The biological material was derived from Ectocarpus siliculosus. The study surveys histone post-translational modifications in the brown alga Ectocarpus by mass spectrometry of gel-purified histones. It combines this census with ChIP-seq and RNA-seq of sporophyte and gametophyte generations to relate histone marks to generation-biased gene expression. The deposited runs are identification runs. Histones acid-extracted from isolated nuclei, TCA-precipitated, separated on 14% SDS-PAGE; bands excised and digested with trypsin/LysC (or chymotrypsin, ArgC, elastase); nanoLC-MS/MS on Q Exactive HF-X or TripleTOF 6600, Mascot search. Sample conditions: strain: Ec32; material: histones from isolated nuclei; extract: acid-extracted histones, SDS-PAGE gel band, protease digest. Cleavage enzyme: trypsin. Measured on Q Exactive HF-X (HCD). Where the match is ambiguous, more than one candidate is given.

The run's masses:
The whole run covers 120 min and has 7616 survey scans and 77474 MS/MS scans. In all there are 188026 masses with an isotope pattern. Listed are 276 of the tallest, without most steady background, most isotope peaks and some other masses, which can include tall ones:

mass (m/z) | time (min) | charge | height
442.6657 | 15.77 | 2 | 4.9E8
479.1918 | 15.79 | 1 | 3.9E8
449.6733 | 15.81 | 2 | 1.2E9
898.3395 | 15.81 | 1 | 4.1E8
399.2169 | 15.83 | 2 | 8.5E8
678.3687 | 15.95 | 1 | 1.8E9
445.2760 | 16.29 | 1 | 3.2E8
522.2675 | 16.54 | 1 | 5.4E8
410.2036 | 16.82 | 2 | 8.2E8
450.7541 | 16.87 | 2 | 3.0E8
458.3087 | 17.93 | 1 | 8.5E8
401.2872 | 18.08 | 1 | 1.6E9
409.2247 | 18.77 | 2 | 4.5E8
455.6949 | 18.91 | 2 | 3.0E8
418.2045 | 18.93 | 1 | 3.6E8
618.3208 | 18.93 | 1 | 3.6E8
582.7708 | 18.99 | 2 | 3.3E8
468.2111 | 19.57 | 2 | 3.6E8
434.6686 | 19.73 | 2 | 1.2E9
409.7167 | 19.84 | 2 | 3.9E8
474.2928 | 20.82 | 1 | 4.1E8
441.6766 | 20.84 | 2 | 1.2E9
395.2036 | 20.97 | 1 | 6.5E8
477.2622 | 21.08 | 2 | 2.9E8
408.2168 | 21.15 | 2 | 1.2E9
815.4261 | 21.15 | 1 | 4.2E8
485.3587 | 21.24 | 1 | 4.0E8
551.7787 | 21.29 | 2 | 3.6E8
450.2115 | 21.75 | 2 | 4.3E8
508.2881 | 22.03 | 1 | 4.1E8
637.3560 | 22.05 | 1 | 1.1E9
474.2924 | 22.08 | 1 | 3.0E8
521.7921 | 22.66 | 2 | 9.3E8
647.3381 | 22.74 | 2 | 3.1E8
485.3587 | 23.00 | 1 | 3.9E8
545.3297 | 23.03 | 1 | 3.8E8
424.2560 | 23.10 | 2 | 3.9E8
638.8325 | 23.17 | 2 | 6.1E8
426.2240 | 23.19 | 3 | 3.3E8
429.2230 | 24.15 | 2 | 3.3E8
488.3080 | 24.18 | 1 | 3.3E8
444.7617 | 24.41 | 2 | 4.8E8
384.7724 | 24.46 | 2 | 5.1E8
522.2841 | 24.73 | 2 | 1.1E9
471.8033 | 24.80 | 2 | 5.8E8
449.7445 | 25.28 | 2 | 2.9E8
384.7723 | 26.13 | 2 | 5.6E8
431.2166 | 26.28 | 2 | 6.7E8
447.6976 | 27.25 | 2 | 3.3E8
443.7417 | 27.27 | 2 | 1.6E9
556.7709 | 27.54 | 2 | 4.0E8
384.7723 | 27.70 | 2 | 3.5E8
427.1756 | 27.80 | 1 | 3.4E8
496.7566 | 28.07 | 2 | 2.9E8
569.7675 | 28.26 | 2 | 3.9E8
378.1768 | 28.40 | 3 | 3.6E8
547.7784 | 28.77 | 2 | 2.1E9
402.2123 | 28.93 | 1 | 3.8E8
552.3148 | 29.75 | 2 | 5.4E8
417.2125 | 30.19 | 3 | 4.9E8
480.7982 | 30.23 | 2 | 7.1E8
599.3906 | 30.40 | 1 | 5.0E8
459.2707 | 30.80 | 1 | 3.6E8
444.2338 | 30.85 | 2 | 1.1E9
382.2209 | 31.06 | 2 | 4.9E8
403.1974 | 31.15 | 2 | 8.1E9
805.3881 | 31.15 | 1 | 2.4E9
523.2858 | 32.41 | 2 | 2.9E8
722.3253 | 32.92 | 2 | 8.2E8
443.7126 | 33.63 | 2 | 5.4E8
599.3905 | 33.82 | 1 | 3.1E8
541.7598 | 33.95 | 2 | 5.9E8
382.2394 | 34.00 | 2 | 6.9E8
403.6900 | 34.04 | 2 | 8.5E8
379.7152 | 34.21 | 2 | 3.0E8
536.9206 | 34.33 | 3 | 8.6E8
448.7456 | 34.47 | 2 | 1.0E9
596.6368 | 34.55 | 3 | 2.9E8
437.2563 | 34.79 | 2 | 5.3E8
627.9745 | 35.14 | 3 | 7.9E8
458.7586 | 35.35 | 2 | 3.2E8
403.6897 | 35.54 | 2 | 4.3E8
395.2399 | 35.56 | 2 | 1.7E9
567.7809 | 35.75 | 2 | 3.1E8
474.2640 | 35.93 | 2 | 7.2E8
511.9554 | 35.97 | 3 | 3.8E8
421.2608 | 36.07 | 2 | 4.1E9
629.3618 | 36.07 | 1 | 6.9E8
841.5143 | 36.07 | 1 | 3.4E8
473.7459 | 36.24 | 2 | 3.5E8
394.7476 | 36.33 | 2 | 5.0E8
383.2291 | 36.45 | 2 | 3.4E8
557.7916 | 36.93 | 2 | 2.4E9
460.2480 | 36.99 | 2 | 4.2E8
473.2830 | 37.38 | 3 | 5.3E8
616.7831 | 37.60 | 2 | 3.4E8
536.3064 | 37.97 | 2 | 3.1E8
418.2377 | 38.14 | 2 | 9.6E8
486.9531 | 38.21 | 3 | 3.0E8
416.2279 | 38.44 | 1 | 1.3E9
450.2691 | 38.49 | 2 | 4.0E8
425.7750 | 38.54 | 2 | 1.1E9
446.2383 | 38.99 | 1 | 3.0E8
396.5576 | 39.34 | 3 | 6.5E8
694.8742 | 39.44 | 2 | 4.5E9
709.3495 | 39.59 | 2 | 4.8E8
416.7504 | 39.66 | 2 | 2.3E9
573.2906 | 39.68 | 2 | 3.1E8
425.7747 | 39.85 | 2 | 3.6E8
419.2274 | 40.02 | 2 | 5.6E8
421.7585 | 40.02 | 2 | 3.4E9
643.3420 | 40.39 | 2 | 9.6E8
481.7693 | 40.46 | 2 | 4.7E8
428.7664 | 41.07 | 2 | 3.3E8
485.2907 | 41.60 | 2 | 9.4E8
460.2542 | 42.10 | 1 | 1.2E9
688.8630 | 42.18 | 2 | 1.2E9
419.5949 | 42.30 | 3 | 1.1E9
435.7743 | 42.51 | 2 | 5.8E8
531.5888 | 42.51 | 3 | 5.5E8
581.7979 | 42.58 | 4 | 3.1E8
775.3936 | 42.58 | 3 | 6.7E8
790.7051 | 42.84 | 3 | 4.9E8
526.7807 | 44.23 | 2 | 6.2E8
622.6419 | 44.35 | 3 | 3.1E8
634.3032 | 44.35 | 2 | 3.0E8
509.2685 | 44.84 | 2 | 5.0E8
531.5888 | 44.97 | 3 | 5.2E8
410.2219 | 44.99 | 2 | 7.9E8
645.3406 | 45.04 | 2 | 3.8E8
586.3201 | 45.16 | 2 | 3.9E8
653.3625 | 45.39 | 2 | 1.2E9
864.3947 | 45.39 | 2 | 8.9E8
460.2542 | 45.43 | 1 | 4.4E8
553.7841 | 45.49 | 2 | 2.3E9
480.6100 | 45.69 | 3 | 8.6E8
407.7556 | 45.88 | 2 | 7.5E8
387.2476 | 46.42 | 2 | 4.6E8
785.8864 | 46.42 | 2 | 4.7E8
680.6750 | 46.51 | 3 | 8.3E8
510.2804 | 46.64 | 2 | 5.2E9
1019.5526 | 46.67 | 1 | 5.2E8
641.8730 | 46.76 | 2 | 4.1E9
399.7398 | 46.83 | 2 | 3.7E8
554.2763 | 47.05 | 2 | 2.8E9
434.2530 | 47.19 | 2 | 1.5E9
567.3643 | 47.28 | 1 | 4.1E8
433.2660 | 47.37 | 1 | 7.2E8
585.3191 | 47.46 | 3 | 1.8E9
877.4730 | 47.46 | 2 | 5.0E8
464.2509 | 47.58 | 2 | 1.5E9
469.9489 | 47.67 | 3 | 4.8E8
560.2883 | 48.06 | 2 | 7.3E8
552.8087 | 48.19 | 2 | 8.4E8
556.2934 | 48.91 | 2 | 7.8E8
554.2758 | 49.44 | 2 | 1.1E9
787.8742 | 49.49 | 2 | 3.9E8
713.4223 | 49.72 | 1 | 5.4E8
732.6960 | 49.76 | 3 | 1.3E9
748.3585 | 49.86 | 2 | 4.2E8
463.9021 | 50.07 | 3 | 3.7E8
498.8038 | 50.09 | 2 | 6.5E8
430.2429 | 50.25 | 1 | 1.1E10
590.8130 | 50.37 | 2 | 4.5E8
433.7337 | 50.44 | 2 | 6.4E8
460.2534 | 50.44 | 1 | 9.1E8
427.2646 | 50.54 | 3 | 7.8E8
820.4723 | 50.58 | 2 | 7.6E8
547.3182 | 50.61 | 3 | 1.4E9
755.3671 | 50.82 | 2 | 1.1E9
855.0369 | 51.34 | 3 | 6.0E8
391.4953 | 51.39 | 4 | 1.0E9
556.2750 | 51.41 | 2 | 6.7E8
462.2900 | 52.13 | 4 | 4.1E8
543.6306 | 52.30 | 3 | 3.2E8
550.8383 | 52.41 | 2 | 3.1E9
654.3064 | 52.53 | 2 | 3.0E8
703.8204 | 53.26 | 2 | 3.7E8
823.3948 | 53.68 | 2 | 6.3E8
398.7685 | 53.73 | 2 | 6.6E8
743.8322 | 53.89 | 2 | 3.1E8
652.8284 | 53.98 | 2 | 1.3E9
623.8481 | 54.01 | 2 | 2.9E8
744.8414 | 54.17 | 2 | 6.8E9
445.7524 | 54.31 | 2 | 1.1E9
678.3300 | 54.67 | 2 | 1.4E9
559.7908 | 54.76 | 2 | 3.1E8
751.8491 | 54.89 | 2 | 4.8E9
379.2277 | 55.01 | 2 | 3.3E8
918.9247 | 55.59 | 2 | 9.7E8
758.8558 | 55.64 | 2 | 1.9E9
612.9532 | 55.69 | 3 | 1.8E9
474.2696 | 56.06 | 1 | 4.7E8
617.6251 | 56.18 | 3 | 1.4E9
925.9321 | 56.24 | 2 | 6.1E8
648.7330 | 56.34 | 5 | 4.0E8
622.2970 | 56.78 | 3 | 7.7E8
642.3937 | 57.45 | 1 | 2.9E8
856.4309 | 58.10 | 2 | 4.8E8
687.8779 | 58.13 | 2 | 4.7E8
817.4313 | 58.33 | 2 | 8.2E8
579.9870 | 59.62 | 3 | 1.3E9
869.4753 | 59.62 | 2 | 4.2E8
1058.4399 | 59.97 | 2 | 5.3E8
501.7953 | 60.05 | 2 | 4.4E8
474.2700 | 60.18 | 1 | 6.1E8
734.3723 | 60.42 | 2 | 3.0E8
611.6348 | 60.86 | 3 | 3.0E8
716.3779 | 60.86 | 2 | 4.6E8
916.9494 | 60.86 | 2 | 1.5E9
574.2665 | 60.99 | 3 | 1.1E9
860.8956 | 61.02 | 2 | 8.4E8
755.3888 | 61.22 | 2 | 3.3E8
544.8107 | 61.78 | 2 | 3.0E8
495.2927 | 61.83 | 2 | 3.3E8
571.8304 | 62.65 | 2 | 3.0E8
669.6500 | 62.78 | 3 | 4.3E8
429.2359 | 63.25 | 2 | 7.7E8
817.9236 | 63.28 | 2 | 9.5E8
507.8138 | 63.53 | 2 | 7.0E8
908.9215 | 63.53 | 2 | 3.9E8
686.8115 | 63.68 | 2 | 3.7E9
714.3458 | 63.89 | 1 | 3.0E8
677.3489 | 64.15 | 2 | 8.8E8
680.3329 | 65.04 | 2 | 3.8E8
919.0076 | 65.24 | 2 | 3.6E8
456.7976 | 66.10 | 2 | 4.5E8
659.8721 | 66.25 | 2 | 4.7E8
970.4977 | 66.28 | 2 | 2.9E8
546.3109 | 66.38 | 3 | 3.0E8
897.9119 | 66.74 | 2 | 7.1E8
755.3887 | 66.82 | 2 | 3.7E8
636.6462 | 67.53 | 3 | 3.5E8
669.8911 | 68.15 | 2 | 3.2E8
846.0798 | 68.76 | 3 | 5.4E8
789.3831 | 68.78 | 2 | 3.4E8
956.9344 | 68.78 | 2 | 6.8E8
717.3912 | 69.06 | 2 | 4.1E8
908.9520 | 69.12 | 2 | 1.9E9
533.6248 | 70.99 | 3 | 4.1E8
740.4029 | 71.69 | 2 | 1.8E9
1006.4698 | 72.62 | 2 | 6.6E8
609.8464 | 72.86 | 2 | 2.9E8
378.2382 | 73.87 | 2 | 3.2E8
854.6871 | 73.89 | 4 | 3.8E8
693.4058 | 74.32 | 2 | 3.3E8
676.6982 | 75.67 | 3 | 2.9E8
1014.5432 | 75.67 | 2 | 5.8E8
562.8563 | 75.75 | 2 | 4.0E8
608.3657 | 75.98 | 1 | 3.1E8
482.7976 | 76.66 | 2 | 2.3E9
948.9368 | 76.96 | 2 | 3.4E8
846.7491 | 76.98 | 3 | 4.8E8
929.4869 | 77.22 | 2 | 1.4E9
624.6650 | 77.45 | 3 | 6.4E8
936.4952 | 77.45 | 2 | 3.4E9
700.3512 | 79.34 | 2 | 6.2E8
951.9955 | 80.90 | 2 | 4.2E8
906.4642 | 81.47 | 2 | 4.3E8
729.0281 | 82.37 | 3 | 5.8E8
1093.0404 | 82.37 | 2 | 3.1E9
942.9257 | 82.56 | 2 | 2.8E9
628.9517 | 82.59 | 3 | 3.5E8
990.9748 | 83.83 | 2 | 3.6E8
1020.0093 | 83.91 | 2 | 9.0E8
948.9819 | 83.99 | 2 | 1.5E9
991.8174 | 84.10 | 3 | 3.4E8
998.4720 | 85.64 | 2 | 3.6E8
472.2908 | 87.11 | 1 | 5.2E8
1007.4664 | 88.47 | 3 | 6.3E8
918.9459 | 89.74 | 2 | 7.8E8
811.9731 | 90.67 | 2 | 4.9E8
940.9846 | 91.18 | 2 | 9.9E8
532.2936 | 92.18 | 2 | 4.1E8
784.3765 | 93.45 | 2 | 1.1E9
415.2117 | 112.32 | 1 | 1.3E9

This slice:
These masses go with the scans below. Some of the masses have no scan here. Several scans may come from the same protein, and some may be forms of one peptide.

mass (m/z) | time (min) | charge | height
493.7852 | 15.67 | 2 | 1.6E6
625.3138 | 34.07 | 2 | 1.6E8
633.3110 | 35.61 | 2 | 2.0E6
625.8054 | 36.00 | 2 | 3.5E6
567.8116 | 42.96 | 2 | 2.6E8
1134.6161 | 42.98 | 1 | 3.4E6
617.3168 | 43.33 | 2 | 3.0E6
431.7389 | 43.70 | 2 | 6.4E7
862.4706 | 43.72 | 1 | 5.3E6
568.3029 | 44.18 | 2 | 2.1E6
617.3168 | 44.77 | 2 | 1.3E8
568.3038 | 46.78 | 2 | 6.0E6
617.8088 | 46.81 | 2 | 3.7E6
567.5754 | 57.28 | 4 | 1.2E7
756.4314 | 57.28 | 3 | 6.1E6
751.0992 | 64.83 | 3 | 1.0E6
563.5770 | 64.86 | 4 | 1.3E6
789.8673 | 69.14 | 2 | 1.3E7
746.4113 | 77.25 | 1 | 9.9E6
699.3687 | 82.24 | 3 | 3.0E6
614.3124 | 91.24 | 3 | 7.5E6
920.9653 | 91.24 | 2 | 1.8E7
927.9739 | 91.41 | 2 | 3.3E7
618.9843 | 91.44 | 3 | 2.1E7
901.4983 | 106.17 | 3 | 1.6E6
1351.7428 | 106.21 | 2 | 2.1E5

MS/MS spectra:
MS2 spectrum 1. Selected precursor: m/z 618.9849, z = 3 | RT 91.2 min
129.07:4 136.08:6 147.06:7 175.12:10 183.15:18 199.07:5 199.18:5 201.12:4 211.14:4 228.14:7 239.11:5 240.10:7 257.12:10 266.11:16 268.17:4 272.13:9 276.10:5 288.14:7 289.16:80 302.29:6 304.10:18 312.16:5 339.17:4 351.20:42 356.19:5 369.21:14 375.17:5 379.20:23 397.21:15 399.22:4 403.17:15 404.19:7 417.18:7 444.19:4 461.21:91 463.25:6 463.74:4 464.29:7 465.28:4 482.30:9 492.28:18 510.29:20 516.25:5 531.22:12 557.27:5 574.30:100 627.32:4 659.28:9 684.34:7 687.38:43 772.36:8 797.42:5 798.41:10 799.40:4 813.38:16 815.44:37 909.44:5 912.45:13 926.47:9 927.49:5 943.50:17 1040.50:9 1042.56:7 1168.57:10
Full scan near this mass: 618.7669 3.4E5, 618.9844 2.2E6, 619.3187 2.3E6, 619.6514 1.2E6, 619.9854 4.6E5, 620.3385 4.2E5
Putative IDs:
1) EGPIIC(pam)EVQQLLGDNR 0.90
Matched peaks: [(175.12, "y1"), (289.16, "y2"), (404.19, "y3"), (461.21, "y4"), (574.30, "y5"), (687.38, "y6"), (815.44, "y7"), (943.50, "y8"), (1042.56, "y9"), (397.21, "b4"), (510.29, "b5"), (684.34, "b6"), (813.38, "b7"), (912.45, "b8"), (1040.50, "b9"), (1168.57, "b10"), (272.13, "y2-NH3"), (444.19, "y4-NH3"), (557.27, "y5-NH3"), (797.42, "y7-H2O"), (798.41, "y7-NH3"), (399.22, "y7-H2O 2+"), (926.47, "y8-NH3"), (266.11, "b3-H2O"), (379.20, "b4-H2O"), (492.28, "b5-H2O"), (369.21, "a4"), (482.30, "a5"), (183.15, "int. PI-CO"), (211.14, "int. PI"), (228.14, "int. VQ"), (257.12, "int. QQ"), (268.17, "int. GPI"), (276.10, "int. C(pam)E-CO"), (288.14, "int. IC(pam)"), (304.10, "int. C(pam)E"), (356.19, "int. VQQ"), (403.17, "int. C(pam)EV"), (417.18, "int. IC(pam)E"), (516.25, "int. IC(pam)EV"), (531.22, "int. C(pam)EVQ"), (627.32, "int. PIIC(pam)E")]

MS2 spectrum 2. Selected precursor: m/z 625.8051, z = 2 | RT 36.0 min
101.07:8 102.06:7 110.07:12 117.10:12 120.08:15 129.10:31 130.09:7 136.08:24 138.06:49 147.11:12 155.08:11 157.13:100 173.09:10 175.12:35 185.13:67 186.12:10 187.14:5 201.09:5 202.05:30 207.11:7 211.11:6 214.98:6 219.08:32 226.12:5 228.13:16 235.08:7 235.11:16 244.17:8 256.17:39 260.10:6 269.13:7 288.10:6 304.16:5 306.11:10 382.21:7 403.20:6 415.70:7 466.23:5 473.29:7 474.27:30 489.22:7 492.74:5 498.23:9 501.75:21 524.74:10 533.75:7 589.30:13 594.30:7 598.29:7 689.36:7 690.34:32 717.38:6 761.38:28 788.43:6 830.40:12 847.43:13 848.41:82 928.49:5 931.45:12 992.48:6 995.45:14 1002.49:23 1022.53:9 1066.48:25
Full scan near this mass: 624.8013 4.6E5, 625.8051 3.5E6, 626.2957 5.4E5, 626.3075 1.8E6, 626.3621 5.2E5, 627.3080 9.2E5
Putative IDs:
1) AIAM(ox)SATDGLQ(deam)R 0.99
Matched peaks: [(175.12, "y1"), (304.16, "y2"), (474.27, "y4"), (589.30, "y5"), (690.34, "y6"), (761.38, "y7"), (848.41, "y8"), (995.45, "y9"), (498.23, "y9 2+"), (1066.48, "y10"), (533.75, "y10 2+"), (185.13, "b2"), (256.17, "b3"), (403.20, "b4"), (830.40, "y8-H2O"), (415.70, "y8-H2O 2+"), (931.45, "y9-CH4SO"), (489.22, "y9-H2O 2+"), (1002.49, "y10-CH4SO"), (501.75, "y10-CH4SO 2+"), (524.74, "y10-H2O 2+"), (157.13, "a2"), (155.08, "int. AT-H2O"), (173.09, "int. AT"), (219.08, "int. AM(ox)"), (235.08, "int. M(ox)S"), (288.10, "int. AM(ox)S-H2O"), (306.11, "int. AM(ox)S")]

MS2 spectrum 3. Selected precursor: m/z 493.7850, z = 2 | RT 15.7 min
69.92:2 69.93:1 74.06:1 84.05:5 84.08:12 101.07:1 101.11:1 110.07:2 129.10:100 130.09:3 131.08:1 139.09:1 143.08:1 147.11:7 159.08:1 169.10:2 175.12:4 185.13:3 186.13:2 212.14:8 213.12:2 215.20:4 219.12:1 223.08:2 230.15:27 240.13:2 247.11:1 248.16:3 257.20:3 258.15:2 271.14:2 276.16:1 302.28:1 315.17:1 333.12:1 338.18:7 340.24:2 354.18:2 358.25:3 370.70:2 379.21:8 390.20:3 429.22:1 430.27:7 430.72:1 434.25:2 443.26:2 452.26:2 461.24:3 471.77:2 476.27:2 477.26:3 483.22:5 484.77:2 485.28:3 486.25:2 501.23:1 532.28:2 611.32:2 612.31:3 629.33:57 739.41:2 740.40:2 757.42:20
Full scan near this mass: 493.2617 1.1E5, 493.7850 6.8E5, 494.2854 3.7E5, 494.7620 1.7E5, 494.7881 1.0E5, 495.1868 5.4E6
Putative IDs:
1) TKKPAANEK 0.99
Matched peaks: [(147.11, "y1"), (276.16, "y2"), (390.20, "y3"), (461.24, "y4"), (532.28, "y5"), (629.33, "y6"), (315.17, "y6 2+"), (757.42, "y7"), (379.21, "y7 2+"), (443.26, "y8 2+"), (230.15, "b2"), (358.25, "b3"), (129.10, "y1-H2O"), (130.09, "y1-NH3"), (258.15, "y2-H2O"), (611.32, "y6-H2O"), (612.31, "y6-NH3"), (739.41, "y7-H2O"), (740.40, "y7-NH3"), (370.70, "y7-NH3 2+"), (434.25, "y8-H2O 2+"), (212.14, "b2-H2O"), (213.12, "b2-NH3"), (340.24, "b3-H2O"), (74.06, "a1"), (485.28, "prec-NH3 2+"), (143.08, "int. AA"), (169.10, "int. PA"), (240.13, "int. PAA"), (257.20, "int. KK"), (354.18, "int. PAAN"), (483.22, "int. PAANE"), (84.05, "immonium E-H2O"), (84.08, "immonium K-NH3"), (101.11, "immonium K")]

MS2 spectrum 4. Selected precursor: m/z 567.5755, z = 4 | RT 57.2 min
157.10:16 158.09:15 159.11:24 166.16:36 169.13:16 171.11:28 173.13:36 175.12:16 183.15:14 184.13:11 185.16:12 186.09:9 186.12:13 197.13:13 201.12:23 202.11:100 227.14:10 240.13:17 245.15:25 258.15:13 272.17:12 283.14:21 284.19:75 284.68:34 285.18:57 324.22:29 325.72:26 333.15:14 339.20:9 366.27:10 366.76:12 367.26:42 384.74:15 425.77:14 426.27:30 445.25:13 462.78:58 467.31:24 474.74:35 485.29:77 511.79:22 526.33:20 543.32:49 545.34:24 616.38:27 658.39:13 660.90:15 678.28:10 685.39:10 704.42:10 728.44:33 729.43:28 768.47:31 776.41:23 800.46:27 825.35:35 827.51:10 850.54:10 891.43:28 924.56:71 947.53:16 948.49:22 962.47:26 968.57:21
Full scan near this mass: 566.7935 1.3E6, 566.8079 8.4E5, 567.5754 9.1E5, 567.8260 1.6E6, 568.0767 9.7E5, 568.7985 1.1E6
Putative IDs:
1) GVTVIDM(ox)KSPISVPVGKPTLGR 0.90
Matched peaks: [(175.12, "y1"), (543.32, "y5"), (728.44, "y7"), (827.51, "y8"), (924.56, "y9"), (462.78, "y9 2+"), (660.90, "y13 2+"), (704.42, "y14 2+"), (768.47, "y15 2+"), (157.10, "b2"), (258.15, "b3"), (158.09, "y1-NH3"), (947.53, "y18-NH3 2+"), (240.13, "b3-H2O"), (339.20, "b4-H2O"), (426.27, "int. KSPI")]

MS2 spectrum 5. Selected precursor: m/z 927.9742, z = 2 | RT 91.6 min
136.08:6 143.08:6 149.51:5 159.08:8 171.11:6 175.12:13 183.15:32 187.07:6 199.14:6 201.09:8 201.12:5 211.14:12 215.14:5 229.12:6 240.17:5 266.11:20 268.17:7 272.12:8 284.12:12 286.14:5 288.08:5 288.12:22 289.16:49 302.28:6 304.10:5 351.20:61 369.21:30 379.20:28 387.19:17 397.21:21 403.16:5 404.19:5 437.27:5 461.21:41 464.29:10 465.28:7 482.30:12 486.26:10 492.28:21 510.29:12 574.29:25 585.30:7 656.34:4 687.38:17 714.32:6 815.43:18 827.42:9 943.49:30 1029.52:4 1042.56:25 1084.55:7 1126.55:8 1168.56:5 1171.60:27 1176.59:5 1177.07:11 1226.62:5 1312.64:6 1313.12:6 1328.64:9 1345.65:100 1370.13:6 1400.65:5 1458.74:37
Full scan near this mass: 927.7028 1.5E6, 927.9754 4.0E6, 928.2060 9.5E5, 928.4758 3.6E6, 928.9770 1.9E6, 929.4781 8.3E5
Same neutral mass as scan 1, in a different charge state and at about the same time. The peaks in common include that scan's y2, y3, y4, y5, y6, y7, y8 and y9.
Putative IDs:
1) EGPIIC(pam)EVQQLLGDNR 0.90
Matched peaks: [(175.12, "y1"), (289.16, "y2"), (404.19, "y3"), (461.21, "y4"), (574.29, "y5"), (687.38, "y6"), (815.43, "y7"), (943.49, "y8"), (1042.56, "y9"), (1171.60, "y10"), (1345.65, "y11"), (1458.74, "y12"), (187.07, "b2"), (284.12, "b3"), (397.21, "b4"), (510.29, "b5"), (1168.56, "b10"), (266.11, "b3-H2O"), (379.20, "b4-H2O"), (492.28, "b5-H2O"), (159.08, "a2"), (369.21, "a4"), (482.30, "a5"), (171.11, "int. LG"), (183.15, "int. PI-CO"), (201.12, "int. EV-CO"), (211.14, "int. PI"), (229.12, "int. EV"), (268.17, "int. GPI"), (286.14, "int. LGD"), (304.10, "int. C(pam)E"), (403.16, "int. C(pam)EV")]

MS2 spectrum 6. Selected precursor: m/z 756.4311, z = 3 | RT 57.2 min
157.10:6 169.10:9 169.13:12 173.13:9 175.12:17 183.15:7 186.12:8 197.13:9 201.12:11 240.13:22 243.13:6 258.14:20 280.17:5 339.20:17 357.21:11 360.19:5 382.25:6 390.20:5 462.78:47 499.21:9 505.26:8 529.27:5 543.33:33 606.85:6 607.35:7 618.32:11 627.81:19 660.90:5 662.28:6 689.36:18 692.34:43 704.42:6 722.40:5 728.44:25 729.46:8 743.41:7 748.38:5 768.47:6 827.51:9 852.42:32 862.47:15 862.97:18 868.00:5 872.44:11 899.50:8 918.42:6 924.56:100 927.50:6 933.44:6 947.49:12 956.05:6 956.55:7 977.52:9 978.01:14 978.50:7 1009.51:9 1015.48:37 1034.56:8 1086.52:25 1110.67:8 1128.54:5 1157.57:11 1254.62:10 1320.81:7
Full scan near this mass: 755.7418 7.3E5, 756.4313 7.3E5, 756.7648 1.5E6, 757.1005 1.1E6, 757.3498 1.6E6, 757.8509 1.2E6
The same neutral mass as scan 4, at another charge and at about the same time. The peaks in common include that scan's y5, y7, y8, y9, y9 2+, y13 2+, y14 2+ and y15 2+.
Putative IDs:
1) GVTVIDM(ox)KSPISVPVGKPTLGR 0.99
Matched peaks: [(175.12, "y1"), (543.33, "y5"), (728.44, "y7"), (827.51, "y8"), (924.56, "y9"), (462.78, "y9 2+"), (1110.67, "y11"), (1320.81, "y13"), (660.90, "y13 2+"), (704.42, "y14 2+"), (768.47, "y15 2+"), (899.50, "y17 2+"), (956.05, "y18 2+"), (157.10, "b2"), (258.14, "b3"), (357.21, "b4"), (947.49, "b9"), (240.13, "b3-H2O"), (339.20, "b4-H2O"), (169.13, "int. VP-CO"), (173.13, "int. VT-CO"), (186.12, "int. GK"), (197.13, "int. VP"), (201.12, "int. VT"), (382.25, "int. PVGK"), (956.55, "y18 2+ 13C")]
Probably co-isolated: GSDPAAYYASQLDR/2 at m/z 757.35, with b6 499.21, y5 618.32, b7 662.28, y6 689.36, y7 852.42, y8 1015.48, y9 1086.52, y11 1254.62

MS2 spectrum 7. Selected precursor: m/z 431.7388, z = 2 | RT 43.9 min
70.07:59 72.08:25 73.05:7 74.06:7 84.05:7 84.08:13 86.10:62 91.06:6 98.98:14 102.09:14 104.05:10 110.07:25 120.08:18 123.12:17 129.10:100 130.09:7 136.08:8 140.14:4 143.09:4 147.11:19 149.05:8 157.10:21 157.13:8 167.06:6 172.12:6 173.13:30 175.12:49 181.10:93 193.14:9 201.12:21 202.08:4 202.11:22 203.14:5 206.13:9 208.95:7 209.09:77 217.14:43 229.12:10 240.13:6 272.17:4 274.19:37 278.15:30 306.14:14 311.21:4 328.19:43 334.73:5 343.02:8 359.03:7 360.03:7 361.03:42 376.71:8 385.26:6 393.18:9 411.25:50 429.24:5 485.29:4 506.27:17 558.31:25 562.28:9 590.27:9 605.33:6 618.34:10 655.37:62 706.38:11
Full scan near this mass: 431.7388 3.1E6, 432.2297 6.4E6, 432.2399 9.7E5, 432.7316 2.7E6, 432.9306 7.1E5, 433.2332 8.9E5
Putative IDs:
1) GVTVIDMK 0.99
Matched peaks: [(147.11, "y1"), (278.15, "y2"), (393.18, "y3"), (506.27, "y4"), (605.33, "y5"), (706.38, "y6"), (157.10, "b2"), (130.09, "y1-NH3"), (240.13, "b3-H2O"), (129.10, "a2"), (328.19, "int. VID"), (429.24, "int. TVID"), (72.08, "immonium V"), (74.06, "immonium T"), (84.08, "immonium K-NH3"), (86.10, "immonium L/I"), (104.05, "immonium M")]

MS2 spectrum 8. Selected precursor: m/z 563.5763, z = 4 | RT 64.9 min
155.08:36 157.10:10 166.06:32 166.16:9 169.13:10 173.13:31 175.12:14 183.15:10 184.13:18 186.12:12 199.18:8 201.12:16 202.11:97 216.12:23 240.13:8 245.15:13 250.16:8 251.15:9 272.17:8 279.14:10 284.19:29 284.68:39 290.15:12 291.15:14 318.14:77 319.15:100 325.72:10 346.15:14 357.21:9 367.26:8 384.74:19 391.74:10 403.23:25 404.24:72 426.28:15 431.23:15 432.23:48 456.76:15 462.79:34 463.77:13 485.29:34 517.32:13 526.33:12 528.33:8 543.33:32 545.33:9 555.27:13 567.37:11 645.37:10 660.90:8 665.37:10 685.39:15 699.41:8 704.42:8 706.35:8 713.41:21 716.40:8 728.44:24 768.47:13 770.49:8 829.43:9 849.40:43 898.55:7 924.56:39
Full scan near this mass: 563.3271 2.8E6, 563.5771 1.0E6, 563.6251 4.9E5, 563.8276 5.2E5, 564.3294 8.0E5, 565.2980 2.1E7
Compared with scan 6, the neutral mass is about 16.00 Da lighter. Recurring here: scan 6's y1, y5, y7, y9, y9 2+, y13 2+, y14 2+ and y15 2+.
Putative IDs:
1) GVTVIDMKSPISVPVGKPTLGR 0.90
Matched peaks: [(175.12, "y1"), (543.33, "y5"), (272.17, "y5 2+"), (728.44, "y7"), (924.56, "y9"), (462.79, "y9 2+"), (660.90, "y13 2+"), (704.42, "y14 2+"), (768.47, "y15 2+"), (157.10, "b2"), (357.21, "b4"), (240.13, "b3-H2O")]

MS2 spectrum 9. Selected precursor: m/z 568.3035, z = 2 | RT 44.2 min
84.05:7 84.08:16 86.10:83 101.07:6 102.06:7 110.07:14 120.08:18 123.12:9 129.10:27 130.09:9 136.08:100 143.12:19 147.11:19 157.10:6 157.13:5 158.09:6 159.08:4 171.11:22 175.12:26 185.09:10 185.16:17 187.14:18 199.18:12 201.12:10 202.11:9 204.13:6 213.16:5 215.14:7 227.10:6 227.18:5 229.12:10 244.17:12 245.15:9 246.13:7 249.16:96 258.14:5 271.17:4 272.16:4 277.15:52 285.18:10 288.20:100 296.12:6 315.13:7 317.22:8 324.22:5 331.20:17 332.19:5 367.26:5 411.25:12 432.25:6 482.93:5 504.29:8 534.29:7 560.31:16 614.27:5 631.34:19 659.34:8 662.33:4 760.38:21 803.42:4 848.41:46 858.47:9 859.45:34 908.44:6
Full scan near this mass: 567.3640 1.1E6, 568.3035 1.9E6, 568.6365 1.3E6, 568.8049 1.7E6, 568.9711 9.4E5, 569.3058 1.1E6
Putative IDs:
1) IYN(deam)ALEVQGK 0.65
Matched peaks: [(147.11, "y1"), (204.13, "y2"), (332.19, "y3"), (560.31, "y5"), (859.45, "y8"), (277.15, "b2"), (129.10, "y1-H2O"), (130.09, "y1-NH3"), (249.16, "a2"), (84.05, "immonium E-H2O"), (84.08, "immonium K-NH3"), (86.10, "immonium L/I"), (101.07, "immonium Q"), (102.06, "immonium E"), (136.08, "immonium Y")]

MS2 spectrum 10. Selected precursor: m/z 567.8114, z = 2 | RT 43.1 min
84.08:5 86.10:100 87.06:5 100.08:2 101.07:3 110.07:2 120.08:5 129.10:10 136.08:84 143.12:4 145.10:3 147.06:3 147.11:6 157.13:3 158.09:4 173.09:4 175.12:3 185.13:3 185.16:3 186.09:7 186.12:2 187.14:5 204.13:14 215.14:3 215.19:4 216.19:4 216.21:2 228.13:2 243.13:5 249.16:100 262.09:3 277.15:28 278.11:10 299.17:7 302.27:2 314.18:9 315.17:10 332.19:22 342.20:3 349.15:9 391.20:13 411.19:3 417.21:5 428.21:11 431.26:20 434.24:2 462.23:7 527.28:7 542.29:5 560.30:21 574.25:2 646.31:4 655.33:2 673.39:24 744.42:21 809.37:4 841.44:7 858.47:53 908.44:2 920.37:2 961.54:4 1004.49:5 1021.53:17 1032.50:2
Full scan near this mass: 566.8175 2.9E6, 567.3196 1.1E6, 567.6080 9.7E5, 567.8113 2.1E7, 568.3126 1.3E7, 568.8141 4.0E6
Putative IDs:
1) IYNALEVQGK 0.99
Matched peaks: [(147.11, "y1"), (204.13, "y2"), (332.19, "y3"), (431.26, "y4"), (560.30, "y5"), (673.39, "y6"), (744.42, "y7"), (858.47, "y8"), (1021.53, "y9"), (277.15, "b2"), (391.20, "b3"), (462.23, "b4"), (129.10, "y1-H2O"), (186.12, "y2-H2O"), (315.17, "y3-NH3"), (542.29, "y5-H2O"), (841.44, "y8-NH3"), (249.16, "a2"), (434.24, "a4"), (157.13, "int. AL-CO"), (158.09, "int. NA-CO"), (185.13, "int. AL"), (186.09, "int. NA"), (215.14, "int. LE-CO"), (228.13, "int. VQ"), (243.13, "int. LE"), (278.11, "int. YN"), (299.17, "int. NAL"), (342.20, "int. LEV"), (349.15, "int. YNA"), (428.21, "int. NALE"), (84.08, "immonium K-NH3"), (86.10, "immonium L/I"), (87.06, "immonium N"), (101.07, "immonium Q"), (136.08, "immonium Y")]

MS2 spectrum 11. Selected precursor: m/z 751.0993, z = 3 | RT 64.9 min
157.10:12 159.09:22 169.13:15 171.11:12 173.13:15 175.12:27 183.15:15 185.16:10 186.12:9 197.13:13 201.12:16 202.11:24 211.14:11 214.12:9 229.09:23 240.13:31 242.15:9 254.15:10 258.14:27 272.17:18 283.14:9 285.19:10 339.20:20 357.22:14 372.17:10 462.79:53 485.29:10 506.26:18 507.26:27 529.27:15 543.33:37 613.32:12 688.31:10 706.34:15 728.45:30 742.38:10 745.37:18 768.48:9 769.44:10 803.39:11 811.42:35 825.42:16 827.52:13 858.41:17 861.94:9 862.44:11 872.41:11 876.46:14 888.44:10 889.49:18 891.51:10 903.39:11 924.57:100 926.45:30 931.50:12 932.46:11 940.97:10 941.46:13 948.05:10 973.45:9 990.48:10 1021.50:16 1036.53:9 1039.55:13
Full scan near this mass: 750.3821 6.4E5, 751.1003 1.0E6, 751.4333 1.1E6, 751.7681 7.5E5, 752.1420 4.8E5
The same neutral mass as scan 8, in a different charge state and at about the same time. The peaks in common include scan 8's b2, b4, y1, y5, y7, y9 and y9 2+.
Putative IDs:
1) GVTVIDMKSPISVPVGKPTLGR 0.90
Matched peaks: [(175.12, "y1"), (543.33, "y5"), (728.45, "y7"), (827.52, "y8"), (924.57, "y9"), (462.79, "y9 2+"), (891.51, "y17 2+"), (948.05, "y18 2+"), (157.10, "b2"), (258.14, "b3"), (357.22, "b4"), (931.50, "b9"), (240.13, "b3-H2O"), (339.20, "b4-H2O"), (506.26, "b10-NH3 2+")]

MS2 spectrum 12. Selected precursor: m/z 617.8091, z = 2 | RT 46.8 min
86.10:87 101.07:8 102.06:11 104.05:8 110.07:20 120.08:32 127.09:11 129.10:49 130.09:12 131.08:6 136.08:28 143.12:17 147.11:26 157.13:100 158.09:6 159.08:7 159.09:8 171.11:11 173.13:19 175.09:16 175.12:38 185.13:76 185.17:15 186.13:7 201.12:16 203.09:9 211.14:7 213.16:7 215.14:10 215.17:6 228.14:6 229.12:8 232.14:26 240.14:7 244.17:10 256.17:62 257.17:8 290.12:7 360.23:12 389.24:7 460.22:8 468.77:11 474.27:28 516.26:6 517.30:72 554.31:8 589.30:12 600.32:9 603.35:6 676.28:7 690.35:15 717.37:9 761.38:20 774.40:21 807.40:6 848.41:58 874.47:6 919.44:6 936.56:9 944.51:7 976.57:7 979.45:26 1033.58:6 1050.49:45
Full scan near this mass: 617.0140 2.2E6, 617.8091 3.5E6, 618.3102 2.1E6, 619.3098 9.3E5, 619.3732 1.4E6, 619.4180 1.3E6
Against scan 2, this peptide measures about 15.99 Da lighter. Recurring here: scan 2's b2, b3, y1, y4, y5, y6, y7 and y8. Shifted by that mass: scan 2's y9 to 979.45, y10 to 1050.49.
Putative IDs:
1) AIAMSATDGLQ(deam)R 0.95
Matched peaks: [(175.12, "y1"), (474.27, "y4"), (589.30, "y5"), (690.35, "y6"), (761.38, "y7"), (848.41, "y8"), (979.45, "y9"), (1050.49, "y10"), (185.13, "b2"), (256.17, "b3"), (158.09, "y1-NH3"), (157.13, "a2"), (131.08, "int. SA-CO"), (143.12, "int. GL-CO"), (159.08, "int. SA"), (171.11, "int. GL"), (175.09, "int. AM-CO"), (203.09, "int. AM"), (290.12, "int. AMS"), (86.10, "immonium L/I"), (104.05, "immonium M")]

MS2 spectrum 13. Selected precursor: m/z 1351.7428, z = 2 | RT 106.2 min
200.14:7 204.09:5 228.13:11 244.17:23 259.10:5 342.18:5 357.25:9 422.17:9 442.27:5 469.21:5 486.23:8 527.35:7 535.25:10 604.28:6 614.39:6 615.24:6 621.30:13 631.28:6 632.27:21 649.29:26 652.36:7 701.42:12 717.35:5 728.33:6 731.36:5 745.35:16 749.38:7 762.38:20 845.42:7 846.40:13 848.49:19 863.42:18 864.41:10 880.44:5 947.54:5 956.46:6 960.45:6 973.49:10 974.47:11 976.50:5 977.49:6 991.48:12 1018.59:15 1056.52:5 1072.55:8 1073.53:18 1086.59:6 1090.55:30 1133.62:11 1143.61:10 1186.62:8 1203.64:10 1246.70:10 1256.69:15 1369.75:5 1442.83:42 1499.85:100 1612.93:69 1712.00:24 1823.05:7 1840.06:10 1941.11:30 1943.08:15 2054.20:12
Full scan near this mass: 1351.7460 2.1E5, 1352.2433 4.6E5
Putative IDs:
1) NINSGYITQVIGPVIDAVFSSGILPK 0.99
Matched peaks: [(244.17, "y2"), (357.25, "y3"), (527.35, "y5"), (614.39, "y6"), (701.42, "y7"), (848.49, "y8"), (1018.59, "y10"), (1133.62, "y11"), (1246.70, "y12"), (1442.83, "y14"), (1499.85, "y15"), (1612.93, "y16"), (1712.00, "y17"), (1840.06, "y18"), (1941.11, "y19"), (2054.20, "y20"), (228.13, "b2"), (342.18, "b3"), (486.23, "b5"), (649.29, "b6"), (762.38, "b7"), (863.42, "b8"), (991.48, "b9"), (1090.55, "b10"), (1203.64, "b11"), (1823.05, "y18-NH3"), (469.21, "b5-NH3"), (631.28, "b6-H2O"), (632.27, "b6-NH3"), (745.35, "b7-NH3"), (845.42, "b8-H2O"), (846.40, "b8-NH3"), (1072.55, "b10-H2O"), (1073.53, "b10-NH3"), (1186.62, "b11-NH3"), (200.14, "a2"), (621.30, "a6"), (259.10, "int. NSG"), (422.17, "int. NSGY"), (442.27, "int. ITQV")]

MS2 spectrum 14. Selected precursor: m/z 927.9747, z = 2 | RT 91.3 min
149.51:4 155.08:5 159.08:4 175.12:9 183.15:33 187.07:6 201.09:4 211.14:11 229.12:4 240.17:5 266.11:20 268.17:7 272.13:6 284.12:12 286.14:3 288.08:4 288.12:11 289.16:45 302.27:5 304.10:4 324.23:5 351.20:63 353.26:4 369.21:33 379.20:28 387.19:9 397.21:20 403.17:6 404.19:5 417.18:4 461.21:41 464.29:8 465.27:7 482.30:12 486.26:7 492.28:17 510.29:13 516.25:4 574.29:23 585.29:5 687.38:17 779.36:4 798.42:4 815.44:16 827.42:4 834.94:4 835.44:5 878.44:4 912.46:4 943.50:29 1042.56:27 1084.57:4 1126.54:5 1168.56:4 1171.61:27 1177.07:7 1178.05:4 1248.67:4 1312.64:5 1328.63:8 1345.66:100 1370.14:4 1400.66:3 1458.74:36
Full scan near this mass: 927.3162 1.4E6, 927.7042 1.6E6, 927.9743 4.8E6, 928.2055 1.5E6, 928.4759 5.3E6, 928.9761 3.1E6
Same precursor as scan 5 and at about the same time. Recurring here: scan 5's y5, y6, y7, y8, y9, y10, y11 and y12.
Putative IDs:
1) EGPIIC(pam)EVQQLLGDNR 0.90
Matched peaks: [(175.12, "y1"), (289.16, "y2"), (404.19, "y3"), (461.21, "y4"), (574.29, "y5"), (687.38, "y6"), (815.44, "y7"), (943.50, "y8"), (1042.56, "y9"), (1171.61, "y10"), (1345.66, "y11"), (1458.74, "y12"), (834.94, "y14 2+"), (187.07, "b2"), (284.12, "b3"), (397.21, "b4"), (510.29, "b5"), (1168.56, "b10"), (798.42, "y7-NH3"), (1328.63, "y11-NH3"), (266.11, "b3-H2O"), (379.20, "b4-H2O"), (492.28, "b5-H2O"), (159.08, "a2"), (369.21, "a4"), (482.30, "a5"), (155.08, "int. GP"), (183.15, "int. PI-CO"), (211.14, "int. PI"), (229.12, "int. EV"), (268.17, "int. GPI"), (286.14, "int. LGD"), (304.10, "int. C(pam)E"), (324.23, "int. PII"), (403.17, "int. C(pam)EV"), (516.25, "int. IC(pam)EV"), (835.44, "y14 2+ 13C")]

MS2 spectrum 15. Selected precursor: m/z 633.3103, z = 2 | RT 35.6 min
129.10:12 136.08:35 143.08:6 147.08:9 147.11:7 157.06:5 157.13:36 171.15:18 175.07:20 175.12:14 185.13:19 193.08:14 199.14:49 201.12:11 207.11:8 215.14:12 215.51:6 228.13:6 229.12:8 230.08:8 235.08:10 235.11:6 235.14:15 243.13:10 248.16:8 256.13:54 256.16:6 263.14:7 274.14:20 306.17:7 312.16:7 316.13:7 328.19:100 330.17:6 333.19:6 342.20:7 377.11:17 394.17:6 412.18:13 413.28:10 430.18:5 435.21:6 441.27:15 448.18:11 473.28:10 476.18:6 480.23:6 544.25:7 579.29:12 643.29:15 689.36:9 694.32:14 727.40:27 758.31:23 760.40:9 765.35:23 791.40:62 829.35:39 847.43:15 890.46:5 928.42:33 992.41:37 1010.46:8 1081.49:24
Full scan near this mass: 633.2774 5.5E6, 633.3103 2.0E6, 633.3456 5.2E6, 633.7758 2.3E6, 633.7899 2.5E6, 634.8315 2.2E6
Putative IDs:
1) AIAM(diox)SATDGLQR 0.40
Matched peaks: [(175.12, "y1"), (473.28, "y4"), (689.36, "y6"), (760.40, "y7"), (847.43, "y8"), (1010.46, "y9"), (1081.49, "y10"), (185.13, "b2"), (256.16, "b3"), (157.13, "a2")]

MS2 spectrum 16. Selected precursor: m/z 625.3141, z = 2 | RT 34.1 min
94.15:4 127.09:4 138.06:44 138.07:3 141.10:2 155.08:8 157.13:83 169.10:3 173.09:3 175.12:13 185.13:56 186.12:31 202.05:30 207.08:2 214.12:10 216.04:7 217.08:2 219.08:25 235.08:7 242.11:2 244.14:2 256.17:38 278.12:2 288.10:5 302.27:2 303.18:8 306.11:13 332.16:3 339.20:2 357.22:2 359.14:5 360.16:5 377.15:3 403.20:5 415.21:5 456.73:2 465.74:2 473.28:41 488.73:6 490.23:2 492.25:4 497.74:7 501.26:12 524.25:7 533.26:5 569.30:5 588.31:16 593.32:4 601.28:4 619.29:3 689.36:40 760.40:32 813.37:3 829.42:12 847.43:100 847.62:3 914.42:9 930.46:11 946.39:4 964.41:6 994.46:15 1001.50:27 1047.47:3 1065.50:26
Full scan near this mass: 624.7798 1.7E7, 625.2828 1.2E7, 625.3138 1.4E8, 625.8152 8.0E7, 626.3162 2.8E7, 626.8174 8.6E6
Relative to scan 2, this peptide measures about 0.98 Da lighter. Shared peaks include scan 2's b2, b3, b4 and y1. Shifted by that mass: that scan's y2 to 303.18, y4 to 473.28, y5 to 588.31, y6 to 689.36, y7 to 760.40.
Putative IDs:
1) AIAM(ox)SATDGLQR 0.99
Matched peaks: [(175.12, "y1"), (303.18, "y2"), (473.28, "y4"), (588.31, "y5"), (689.36, "y6"), (760.40, "y7"), (847.43, "y8"), (994.46, "y9"), (497.74, "y9 2+"), (1065.50, "y10"), (533.26, "y10 2+"), (185.13, "b2"), (256.17, "b3"), (403.20, "b4"), (490.23, "b5"), (829.42, "y8-H2O"), (415.21, "y8-H2O 2+"), (930.46, "y9-CH4SO"), (465.74, "y9-CH4SO 2+"), (488.73, "y9-H2O 2+"), (1001.50, "y10-CH4SO"), (501.26, "y10-CH4SO 2+"), (524.25, "y10-H2O 2+"), (339.20, "b4-CH4SO"), (157.13, "a2"), (593.32, "prec-CH4SO 2+"), (155.08, "int. AT-H2O"), (173.09, "int. AT"), (207.08, "int. M(ox)S-CO"), (217.08, "int. TD"), (219.08, "int. AM(ox)"), (235.08, "int. M(ox)S"), (288.10, "int. AM(ox)S-H2O"), (306.11, "int. AM(ox)S"), (332.16, "int. IAM(ox)"), (377.15, "int. AM(ox)SA")]

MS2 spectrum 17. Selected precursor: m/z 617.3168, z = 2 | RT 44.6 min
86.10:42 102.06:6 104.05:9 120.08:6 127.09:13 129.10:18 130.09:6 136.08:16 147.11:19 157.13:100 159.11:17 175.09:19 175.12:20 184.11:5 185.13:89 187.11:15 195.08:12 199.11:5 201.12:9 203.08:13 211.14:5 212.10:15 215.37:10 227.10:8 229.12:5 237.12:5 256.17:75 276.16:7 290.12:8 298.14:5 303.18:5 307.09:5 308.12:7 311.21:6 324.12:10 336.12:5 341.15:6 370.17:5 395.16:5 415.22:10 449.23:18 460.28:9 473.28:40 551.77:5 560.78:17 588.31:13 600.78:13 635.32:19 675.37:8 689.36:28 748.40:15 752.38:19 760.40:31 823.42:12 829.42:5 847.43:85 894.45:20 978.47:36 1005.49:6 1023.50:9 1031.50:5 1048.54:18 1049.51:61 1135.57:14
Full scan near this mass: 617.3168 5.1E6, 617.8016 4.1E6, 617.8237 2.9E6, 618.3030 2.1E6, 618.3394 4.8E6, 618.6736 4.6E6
Relative to scan 12, this peptide measures about 0.98 Da lighter. Shared peaks include that scan's b2, b3 and y1. Shifted by that mass: that scan's y4 to 473.28, y5 to 588.31, y6 to 689.36, y7 to 760.40, y8 to 847.43.
Putative IDs:
1) AIAMSATDGLQR 0.99
Matched peaks: [(175.12, "y1"), (303.18, "y2"), (473.28, "y4"), (588.31, "y5"), (689.36, "y6"), (760.40, "y7"), (847.43, "y8"), (978.47, "y9"), (1049.51, "y10"), (185.13, "b2"), (256.17, "b3"), (829.42, "y8-H2O"), (415.22, "y8-H2O 2+"), (1031.50, "y10-H2O"), (157.13, "a2"), (175.09, "int. AM-CO"), (203.08, "int. AM"), (290.12, "int. AMS"), (86.10, "immonium L/I"), (104.05, "immonium M")]
Probably co-isolated: VSGGSVLWSQSK/2 at m/z 617.83, with y1 147.11, b2 187.11, y4 449.23, y5 635.32, y6 748.40, y10 1048.54, y11 1135.57

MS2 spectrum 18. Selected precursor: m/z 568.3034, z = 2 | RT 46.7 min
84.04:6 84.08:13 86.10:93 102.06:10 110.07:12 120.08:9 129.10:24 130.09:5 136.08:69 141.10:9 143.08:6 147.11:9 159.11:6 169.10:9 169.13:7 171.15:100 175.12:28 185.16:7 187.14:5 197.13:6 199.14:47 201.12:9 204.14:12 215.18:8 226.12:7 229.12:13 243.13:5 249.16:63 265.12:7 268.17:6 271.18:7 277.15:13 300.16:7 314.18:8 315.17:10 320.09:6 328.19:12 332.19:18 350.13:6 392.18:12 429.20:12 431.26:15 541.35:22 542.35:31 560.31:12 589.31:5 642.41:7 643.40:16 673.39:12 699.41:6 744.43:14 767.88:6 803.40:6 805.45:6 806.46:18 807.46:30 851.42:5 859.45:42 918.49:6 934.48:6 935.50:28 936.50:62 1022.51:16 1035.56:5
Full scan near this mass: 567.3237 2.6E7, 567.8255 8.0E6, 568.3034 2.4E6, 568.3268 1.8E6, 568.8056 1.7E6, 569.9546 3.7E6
Relative to scan 10, the neutral mass is about 0.98 Da heavier. Recurring here: scan 10's b2, y1, y2, y3, y4, y5, y6 and y7. Moved by the same mass: that scan's b3 to 392.18, y8 to 859.45, y9 to 1022.51.
Putative IDs:
1) IYN(deam)ALEVQGK 0.99
Matched peaks: [(147.11, "y1"), (204.14, "y2"), (332.19, "y3"), (431.26, "y4"), (560.31, "y5"), (673.39, "y6"), (744.43, "y7"), (859.45, "y8"), (1022.51, "y9"), (277.15, "b2"), (392.18, "b3"), (129.10, "y1-H2O"), (130.09, "y1-NH3"), (314.18, "y3-H2O"), (315.17, "y3-NH3"), (249.16, "a2"), (300.16, "int. N(deam)AL"), (350.13, "int. YN(deam)A"), (429.20, "int. N(deam)ALE"), (84.04, "immonium E-H2O"), (84.08, "immonium K-NH3"), (86.10, "immonium L/I"), (102.06, "immonium E"), (136.08, "immonium Y")]

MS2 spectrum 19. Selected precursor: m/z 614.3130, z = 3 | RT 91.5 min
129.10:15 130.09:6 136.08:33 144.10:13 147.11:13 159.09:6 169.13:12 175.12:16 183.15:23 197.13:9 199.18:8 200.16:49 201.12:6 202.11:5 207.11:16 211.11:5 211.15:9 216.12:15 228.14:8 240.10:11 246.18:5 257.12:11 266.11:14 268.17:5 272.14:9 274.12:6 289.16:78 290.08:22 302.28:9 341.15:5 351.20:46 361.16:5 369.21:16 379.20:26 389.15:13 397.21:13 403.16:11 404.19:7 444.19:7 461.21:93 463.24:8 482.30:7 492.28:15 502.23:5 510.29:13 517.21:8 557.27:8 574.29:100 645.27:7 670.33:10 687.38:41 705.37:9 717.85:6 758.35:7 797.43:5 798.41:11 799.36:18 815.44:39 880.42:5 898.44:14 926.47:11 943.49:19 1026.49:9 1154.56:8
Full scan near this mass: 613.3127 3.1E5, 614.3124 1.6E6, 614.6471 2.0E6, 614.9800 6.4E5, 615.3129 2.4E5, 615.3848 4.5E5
Against scan 1, this peptide measures about 14.02 Da lighter. The peaks in common include that scan's y1, y2, y3, y4, y5, y6, y7 and y8. Shifted by that mass: scan 1's b6 to 670.33, b7 to 799.36, b8 to 898.44, b9 to 1026.49, b10 to 1154.56.
Putative IDs:
1) EGPIIC(cam)EVQQLLGDNR 0.99
Matched peaks: [(175.12, "y1"), (289.16, "y2"), (404.19, "y3"), (461.21, "y4"), (574.29, "y5"), (687.38, "y6"), (815.44, "y7"), (943.49, "y8"), (397.21, "b4"), (510.29, "b5"), (670.33, "b6"), (799.36, "b7"), (898.44, "b8"), (1026.49, "b9"), (1154.56, "b10"), (272.14, "y2-NH3"), (444.19, "y4-NH3"), (557.27, "y5-NH3"), (797.43, "y7-H2O"), (798.41, "y7-NH3"), (926.47, "y8-NH3"), (463.24, "y8-H2O 2+"), (266.11, "b3-H2O"), (379.20, "b4-H2O"), (492.28, "b5-H2O"), (880.42, "b8-H2O"), (369.21, "a4"), (482.30, "a5"), (183.15, "int. PI-CO"), (211.15, "int. PI"), (228.14, "int. VQ"), (257.12, "int. QQ"), (268.17, "int. GPI"), (274.12, "int. IC(cam)"), (290.08, "int. C(cam)E"), (389.15, "int. C(cam)EV"), (403.16, "int. IC(cam)E"), (502.23, "int. IC(cam)EV"), (517.21, "int. C(cam)EVQ")]

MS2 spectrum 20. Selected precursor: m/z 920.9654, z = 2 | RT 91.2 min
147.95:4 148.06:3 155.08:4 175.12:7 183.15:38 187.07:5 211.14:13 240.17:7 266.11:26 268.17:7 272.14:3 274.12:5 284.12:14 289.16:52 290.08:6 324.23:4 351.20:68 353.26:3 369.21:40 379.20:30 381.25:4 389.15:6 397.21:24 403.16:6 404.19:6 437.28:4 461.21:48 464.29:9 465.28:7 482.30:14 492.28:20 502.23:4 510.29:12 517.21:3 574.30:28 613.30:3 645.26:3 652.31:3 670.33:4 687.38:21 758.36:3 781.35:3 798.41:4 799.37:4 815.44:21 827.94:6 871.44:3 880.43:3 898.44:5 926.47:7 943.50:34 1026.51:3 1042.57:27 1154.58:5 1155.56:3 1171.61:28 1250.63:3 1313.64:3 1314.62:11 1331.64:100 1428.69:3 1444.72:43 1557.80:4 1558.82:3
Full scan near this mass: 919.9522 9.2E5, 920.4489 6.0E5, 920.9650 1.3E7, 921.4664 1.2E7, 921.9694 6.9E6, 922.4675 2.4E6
The same neutral mass as scan 19, at another charge and at about the same time. Recurring here: that scan's y1, y2, y3, y4, y5, y6, y7 and y8.
Putative IDs:
1) EGPIIC(cam)EVQQLLGDNR 0.99
Matched peaks: [(175.12, "y1"), (289.16, "y2"), (404.19, "y3"), (461.21, "y4"), (574.30, "y5"), (687.38, "y6"), (815.44, "y7"), (943.50, "y8"), (1042.57, "y9"), (1171.61, "y10"), (1331.64, "y11"), (1444.72, "y12"), (1557.80, "y13"), (827.94, "y14 2+"), (187.07, "b2"), (284.12, "b3"), (397.21, "b4"), (510.29, "b5"), (670.33, "b6"), (799.37, "b7"), (898.44, "b8"), (272.14, "y2-NH3"), (798.41, "y7-NH3"), (926.47, "y8-NH3"), (1154.58, "y10-NH3"), (1313.64, "y11-H2O"), (1314.62, "y11-NH3"), (266.11, "b3-H2O"), (379.20, "b4-H2O"), (492.28, "b5-H2O"), (652.31, "b6-H2O"), (781.35, "b7-H2O"), (880.43, "b8-H2O"), (369.21, "a4"), (482.30, "a5"), (155.08, "int. GP"), (183.15, "int. PI-CO"), (211.14, "int. PI"), (268.17, "int. GPI"), (274.12, "int. IC(cam)"), (290.08, "int. C(cam)E"), (324.23, "int. PII"), (381.25, "int. GPII"), (389.15, "int. C(cam)EV"), (403.16, "int. IC(cam)E"), (502.23, "int. IC(cam)EV"), (517.21, "int. C(cam)EVQ"), (613.30, "int. PIIC(cam)E")]

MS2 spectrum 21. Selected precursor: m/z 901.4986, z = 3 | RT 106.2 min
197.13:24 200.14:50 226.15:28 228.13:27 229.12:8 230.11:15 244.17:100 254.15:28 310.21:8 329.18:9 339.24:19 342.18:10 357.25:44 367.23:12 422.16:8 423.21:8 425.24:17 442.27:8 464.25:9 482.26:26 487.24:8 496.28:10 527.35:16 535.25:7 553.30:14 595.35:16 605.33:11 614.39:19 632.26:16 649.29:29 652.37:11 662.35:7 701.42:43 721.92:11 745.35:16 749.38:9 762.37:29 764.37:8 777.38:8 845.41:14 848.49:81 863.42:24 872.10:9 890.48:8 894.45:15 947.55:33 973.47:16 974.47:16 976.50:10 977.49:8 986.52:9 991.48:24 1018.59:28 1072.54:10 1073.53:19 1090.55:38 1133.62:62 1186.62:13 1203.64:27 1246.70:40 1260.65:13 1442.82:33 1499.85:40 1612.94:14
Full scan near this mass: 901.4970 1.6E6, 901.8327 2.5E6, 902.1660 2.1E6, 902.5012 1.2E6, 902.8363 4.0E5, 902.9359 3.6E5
Same neutral mass as scan 13, at another charge and at about the same time. Recurring here: scan 13's y7, y8, y10, y11, y12, y14, y15 and y16.
Putative IDs:
1) NINSGYITQVIGPVIDAVFSSGILPK 0.99
Matched peaks: [(244.17, "y2"), (357.25, "y3"), (527.35, "y5"), (614.39, "y6"), (701.42, "y7"), (848.49, "y8"), (947.55, "y9"), (1018.59, "y10"), (1133.62, "y11"), (1246.70, "y12"), (1442.82, "y14"), (721.92, "y14 2+"), (1499.85, "y15"), (1612.94, "y16"), (228.13, "b2"), (342.18, "b3"), (649.29, "b6"), (762.37, "b7"), (863.42, "b8"), (991.48, "b9"), (1090.55, "b10"), (1203.64, "b11"), (1260.65, "b12"), (226.15, "y2-H2O"), (339.24, "y3-H2O"), (632.26, "b6-NH3"), (745.35, "b7-NH3"), (845.41, "b8-H2O"), (973.47, "b9-H2O"), (1072.54, "b10-H2O"), (1073.53, "b10-NH3"), (200.14, "a2"), (197.13, "int. PV"), (229.12, "int. ID"), (230.11, "int. TQ"), (254.15, "int. GPV"), (310.21, "int. PVI"), (329.18, "int. TQV"), (367.23, "int. VIGP"), (422.16, "int. NSGY"), (425.24, "int. PVID"), (442.27, "int. ITQV"), (496.28, "int. PVIDA"), (595.35, "int. PVIDAV"), (974.47, "b9-H2O 13C")]

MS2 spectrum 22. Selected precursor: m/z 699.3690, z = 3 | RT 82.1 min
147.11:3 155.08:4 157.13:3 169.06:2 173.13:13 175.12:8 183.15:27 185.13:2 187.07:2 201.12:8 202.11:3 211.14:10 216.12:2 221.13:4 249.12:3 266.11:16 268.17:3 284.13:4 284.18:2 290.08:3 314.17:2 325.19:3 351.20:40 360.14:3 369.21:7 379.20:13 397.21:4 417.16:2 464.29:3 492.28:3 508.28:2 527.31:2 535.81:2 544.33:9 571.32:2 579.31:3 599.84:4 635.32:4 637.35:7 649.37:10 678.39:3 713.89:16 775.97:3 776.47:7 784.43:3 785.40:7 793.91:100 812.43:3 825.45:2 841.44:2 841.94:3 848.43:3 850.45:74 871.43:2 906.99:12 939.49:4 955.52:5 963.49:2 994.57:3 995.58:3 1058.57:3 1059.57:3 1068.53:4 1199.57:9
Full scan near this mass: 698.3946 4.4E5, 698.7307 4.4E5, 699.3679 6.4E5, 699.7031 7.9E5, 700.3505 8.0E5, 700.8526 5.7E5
Against scan 19, this peptide measures about 255.17 Da heavier. The peaks in common include scan 19's b4 and y1. Moved by the same mass: scan 19's y2 to 544.33 (y4 here).
Putative IDs:
1) EGPIIC(cam)EVQQLLGDNRVR 0.99
Matched peaks: [(175.12, "y1"), (544.33, "y4"), (535.81, "y9 2+"), (599.84, "y10 2+"), (649.37, "y11 2+"), (713.89, "y12 2+"), (793.91, "y13 2+"), (850.45, "y14 2+"), (906.99, "y15 2+"), (955.52, "y16 2+"), (637.35, "y16 3+"), (187.07, "b2"), (284.13, "b3"), (397.21, "b4"), (527.31, "y4-NH3"), (812.43, "y7-NH3"), (785.40, "y13-NH3 2+"), (841.44, "y14-H2O 2+"), (841.94, "y14-NH3 2+"), (169.06, "b2-H2O"), (266.11, "b3-H2O"), (379.20, "b4-H2O"), (492.28, "b5-H2O"), (369.21, "a4"), (155.08, "int. GP"), (183.15, "int. PI-CO"), (211.14, "int. PI"), (268.17, "int. GPI"), (290.08, "int. C(cam)E")]
Probably co-isolated: TVMENFVAFVDK/2 at m/z 700.35, with y1 147.11, b2 201.12, y4 508.28, y5 579.31, y7 825.45, y8 939.49, y10 1199.57

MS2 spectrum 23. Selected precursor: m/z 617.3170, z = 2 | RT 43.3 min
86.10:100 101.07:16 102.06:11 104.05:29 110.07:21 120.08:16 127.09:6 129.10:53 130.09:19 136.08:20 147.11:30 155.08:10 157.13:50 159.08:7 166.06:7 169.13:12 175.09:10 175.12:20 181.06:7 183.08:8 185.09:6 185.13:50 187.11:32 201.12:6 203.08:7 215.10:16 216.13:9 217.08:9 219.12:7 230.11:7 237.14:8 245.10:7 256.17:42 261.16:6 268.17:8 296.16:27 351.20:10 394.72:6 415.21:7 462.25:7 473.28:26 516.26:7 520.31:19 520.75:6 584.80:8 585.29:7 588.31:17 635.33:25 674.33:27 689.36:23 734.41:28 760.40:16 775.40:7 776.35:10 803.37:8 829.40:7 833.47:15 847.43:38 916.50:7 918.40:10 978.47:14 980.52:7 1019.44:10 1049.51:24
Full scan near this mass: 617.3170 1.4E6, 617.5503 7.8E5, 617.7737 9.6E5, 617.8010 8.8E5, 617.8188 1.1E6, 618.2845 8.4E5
The same precursor as scan 17. The peaks in common include that scan's y1, y4, y5, y6, y7, y8, y9 and y10.
Putative IDs:
1) AIAMSATDGLQR 0.99
Matched peaks: [(175.12, "y1"), (473.28, "y4"), (588.31, "y5"), (689.36, "y6"), (760.40, "y7"), (847.43, "y8"), (978.47, "y9"), (1049.51, "y10"), (185.13, "b2"), (256.17, "b3"), (157.13, "a2"), (159.08, "int. SA"), (175.09, "int. AM-CO"), (203.08, "int. AM"), (217.08, "int. TD"), (86.10, "immonium L/I"), (101.07, "immonium Q"), (104.05, "immonium M")]

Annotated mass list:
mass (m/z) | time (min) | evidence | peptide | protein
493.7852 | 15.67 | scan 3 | TKKPAANEK | atpB
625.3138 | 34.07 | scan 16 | AIAM(ox)SATDGLQR | atpB
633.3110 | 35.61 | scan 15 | AIAM(diox)SATDGLQR (only a guess) | atpB, if the peptide is right
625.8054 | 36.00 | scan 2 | AIAM(ox)SATDGLQ(deam)R | atpB
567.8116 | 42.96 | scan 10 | IYNALEVQGK | atpB
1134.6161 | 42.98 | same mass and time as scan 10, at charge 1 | IYNALEVQGK | atpB
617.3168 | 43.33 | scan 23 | AIAMSATDGLQR | atpB
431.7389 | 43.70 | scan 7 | GVTVIDMK | atpB
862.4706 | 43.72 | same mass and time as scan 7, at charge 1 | GVTVIDMK | atpB
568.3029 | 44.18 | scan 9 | IYN(deam)ALEVQGK (uncertain) | atpB, if the peptide is right
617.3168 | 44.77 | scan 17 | AIAMSATDGLQR | atpB
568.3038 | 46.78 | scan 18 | IYN(deam)ALEVQGK | atpB
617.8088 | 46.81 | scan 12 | AIAMSATDGLQ(deam)R | atpB
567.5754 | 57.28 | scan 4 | GVTVIDM(ox)KSPISVPVGKPTLGR | atpB
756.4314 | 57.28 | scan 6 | GVTVIDM(ox)KSPISVPVGKPTLGR | atpB
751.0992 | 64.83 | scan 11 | GVTVIDMKSPISVPVGKPTLGR | atpB
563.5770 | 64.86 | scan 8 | GVTVIDMKSPISVPVGKPTLGR | atpB
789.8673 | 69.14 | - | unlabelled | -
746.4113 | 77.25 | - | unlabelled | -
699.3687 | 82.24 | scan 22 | EGPIIC(cam)EVQQLLGDNRVR | atpB
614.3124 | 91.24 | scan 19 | EGPIIC(cam)EVQQLLGDNR | atpB
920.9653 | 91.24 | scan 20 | EGPIIC(cam)EVQQLLGDNR | atpB
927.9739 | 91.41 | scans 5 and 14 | EGPIIC(pam)EVQQLLGDNR | atpB
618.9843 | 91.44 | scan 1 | EGPIIC(pam)EVQQLLGDNR | atpB
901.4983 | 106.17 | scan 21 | NINSGYITQVIGPVIDAVFSSGILPK | atpB
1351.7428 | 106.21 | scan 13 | NINSGYITQVIGPVIDAVFSSGILPK | atpB

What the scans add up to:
- Scans 1, 2, 3, 4, 5, 6, 7, 8, 10, 11, 12, 13, 14, 16, 17, 18, 19, 20, 21, 22 and 23: 8 peptides of ATP synthase subunit beta, chloroplastic (atpB, D1J7B4). These scans cover residues 2-98 of its 481 residues. Scans 9 and 15 may belong here too.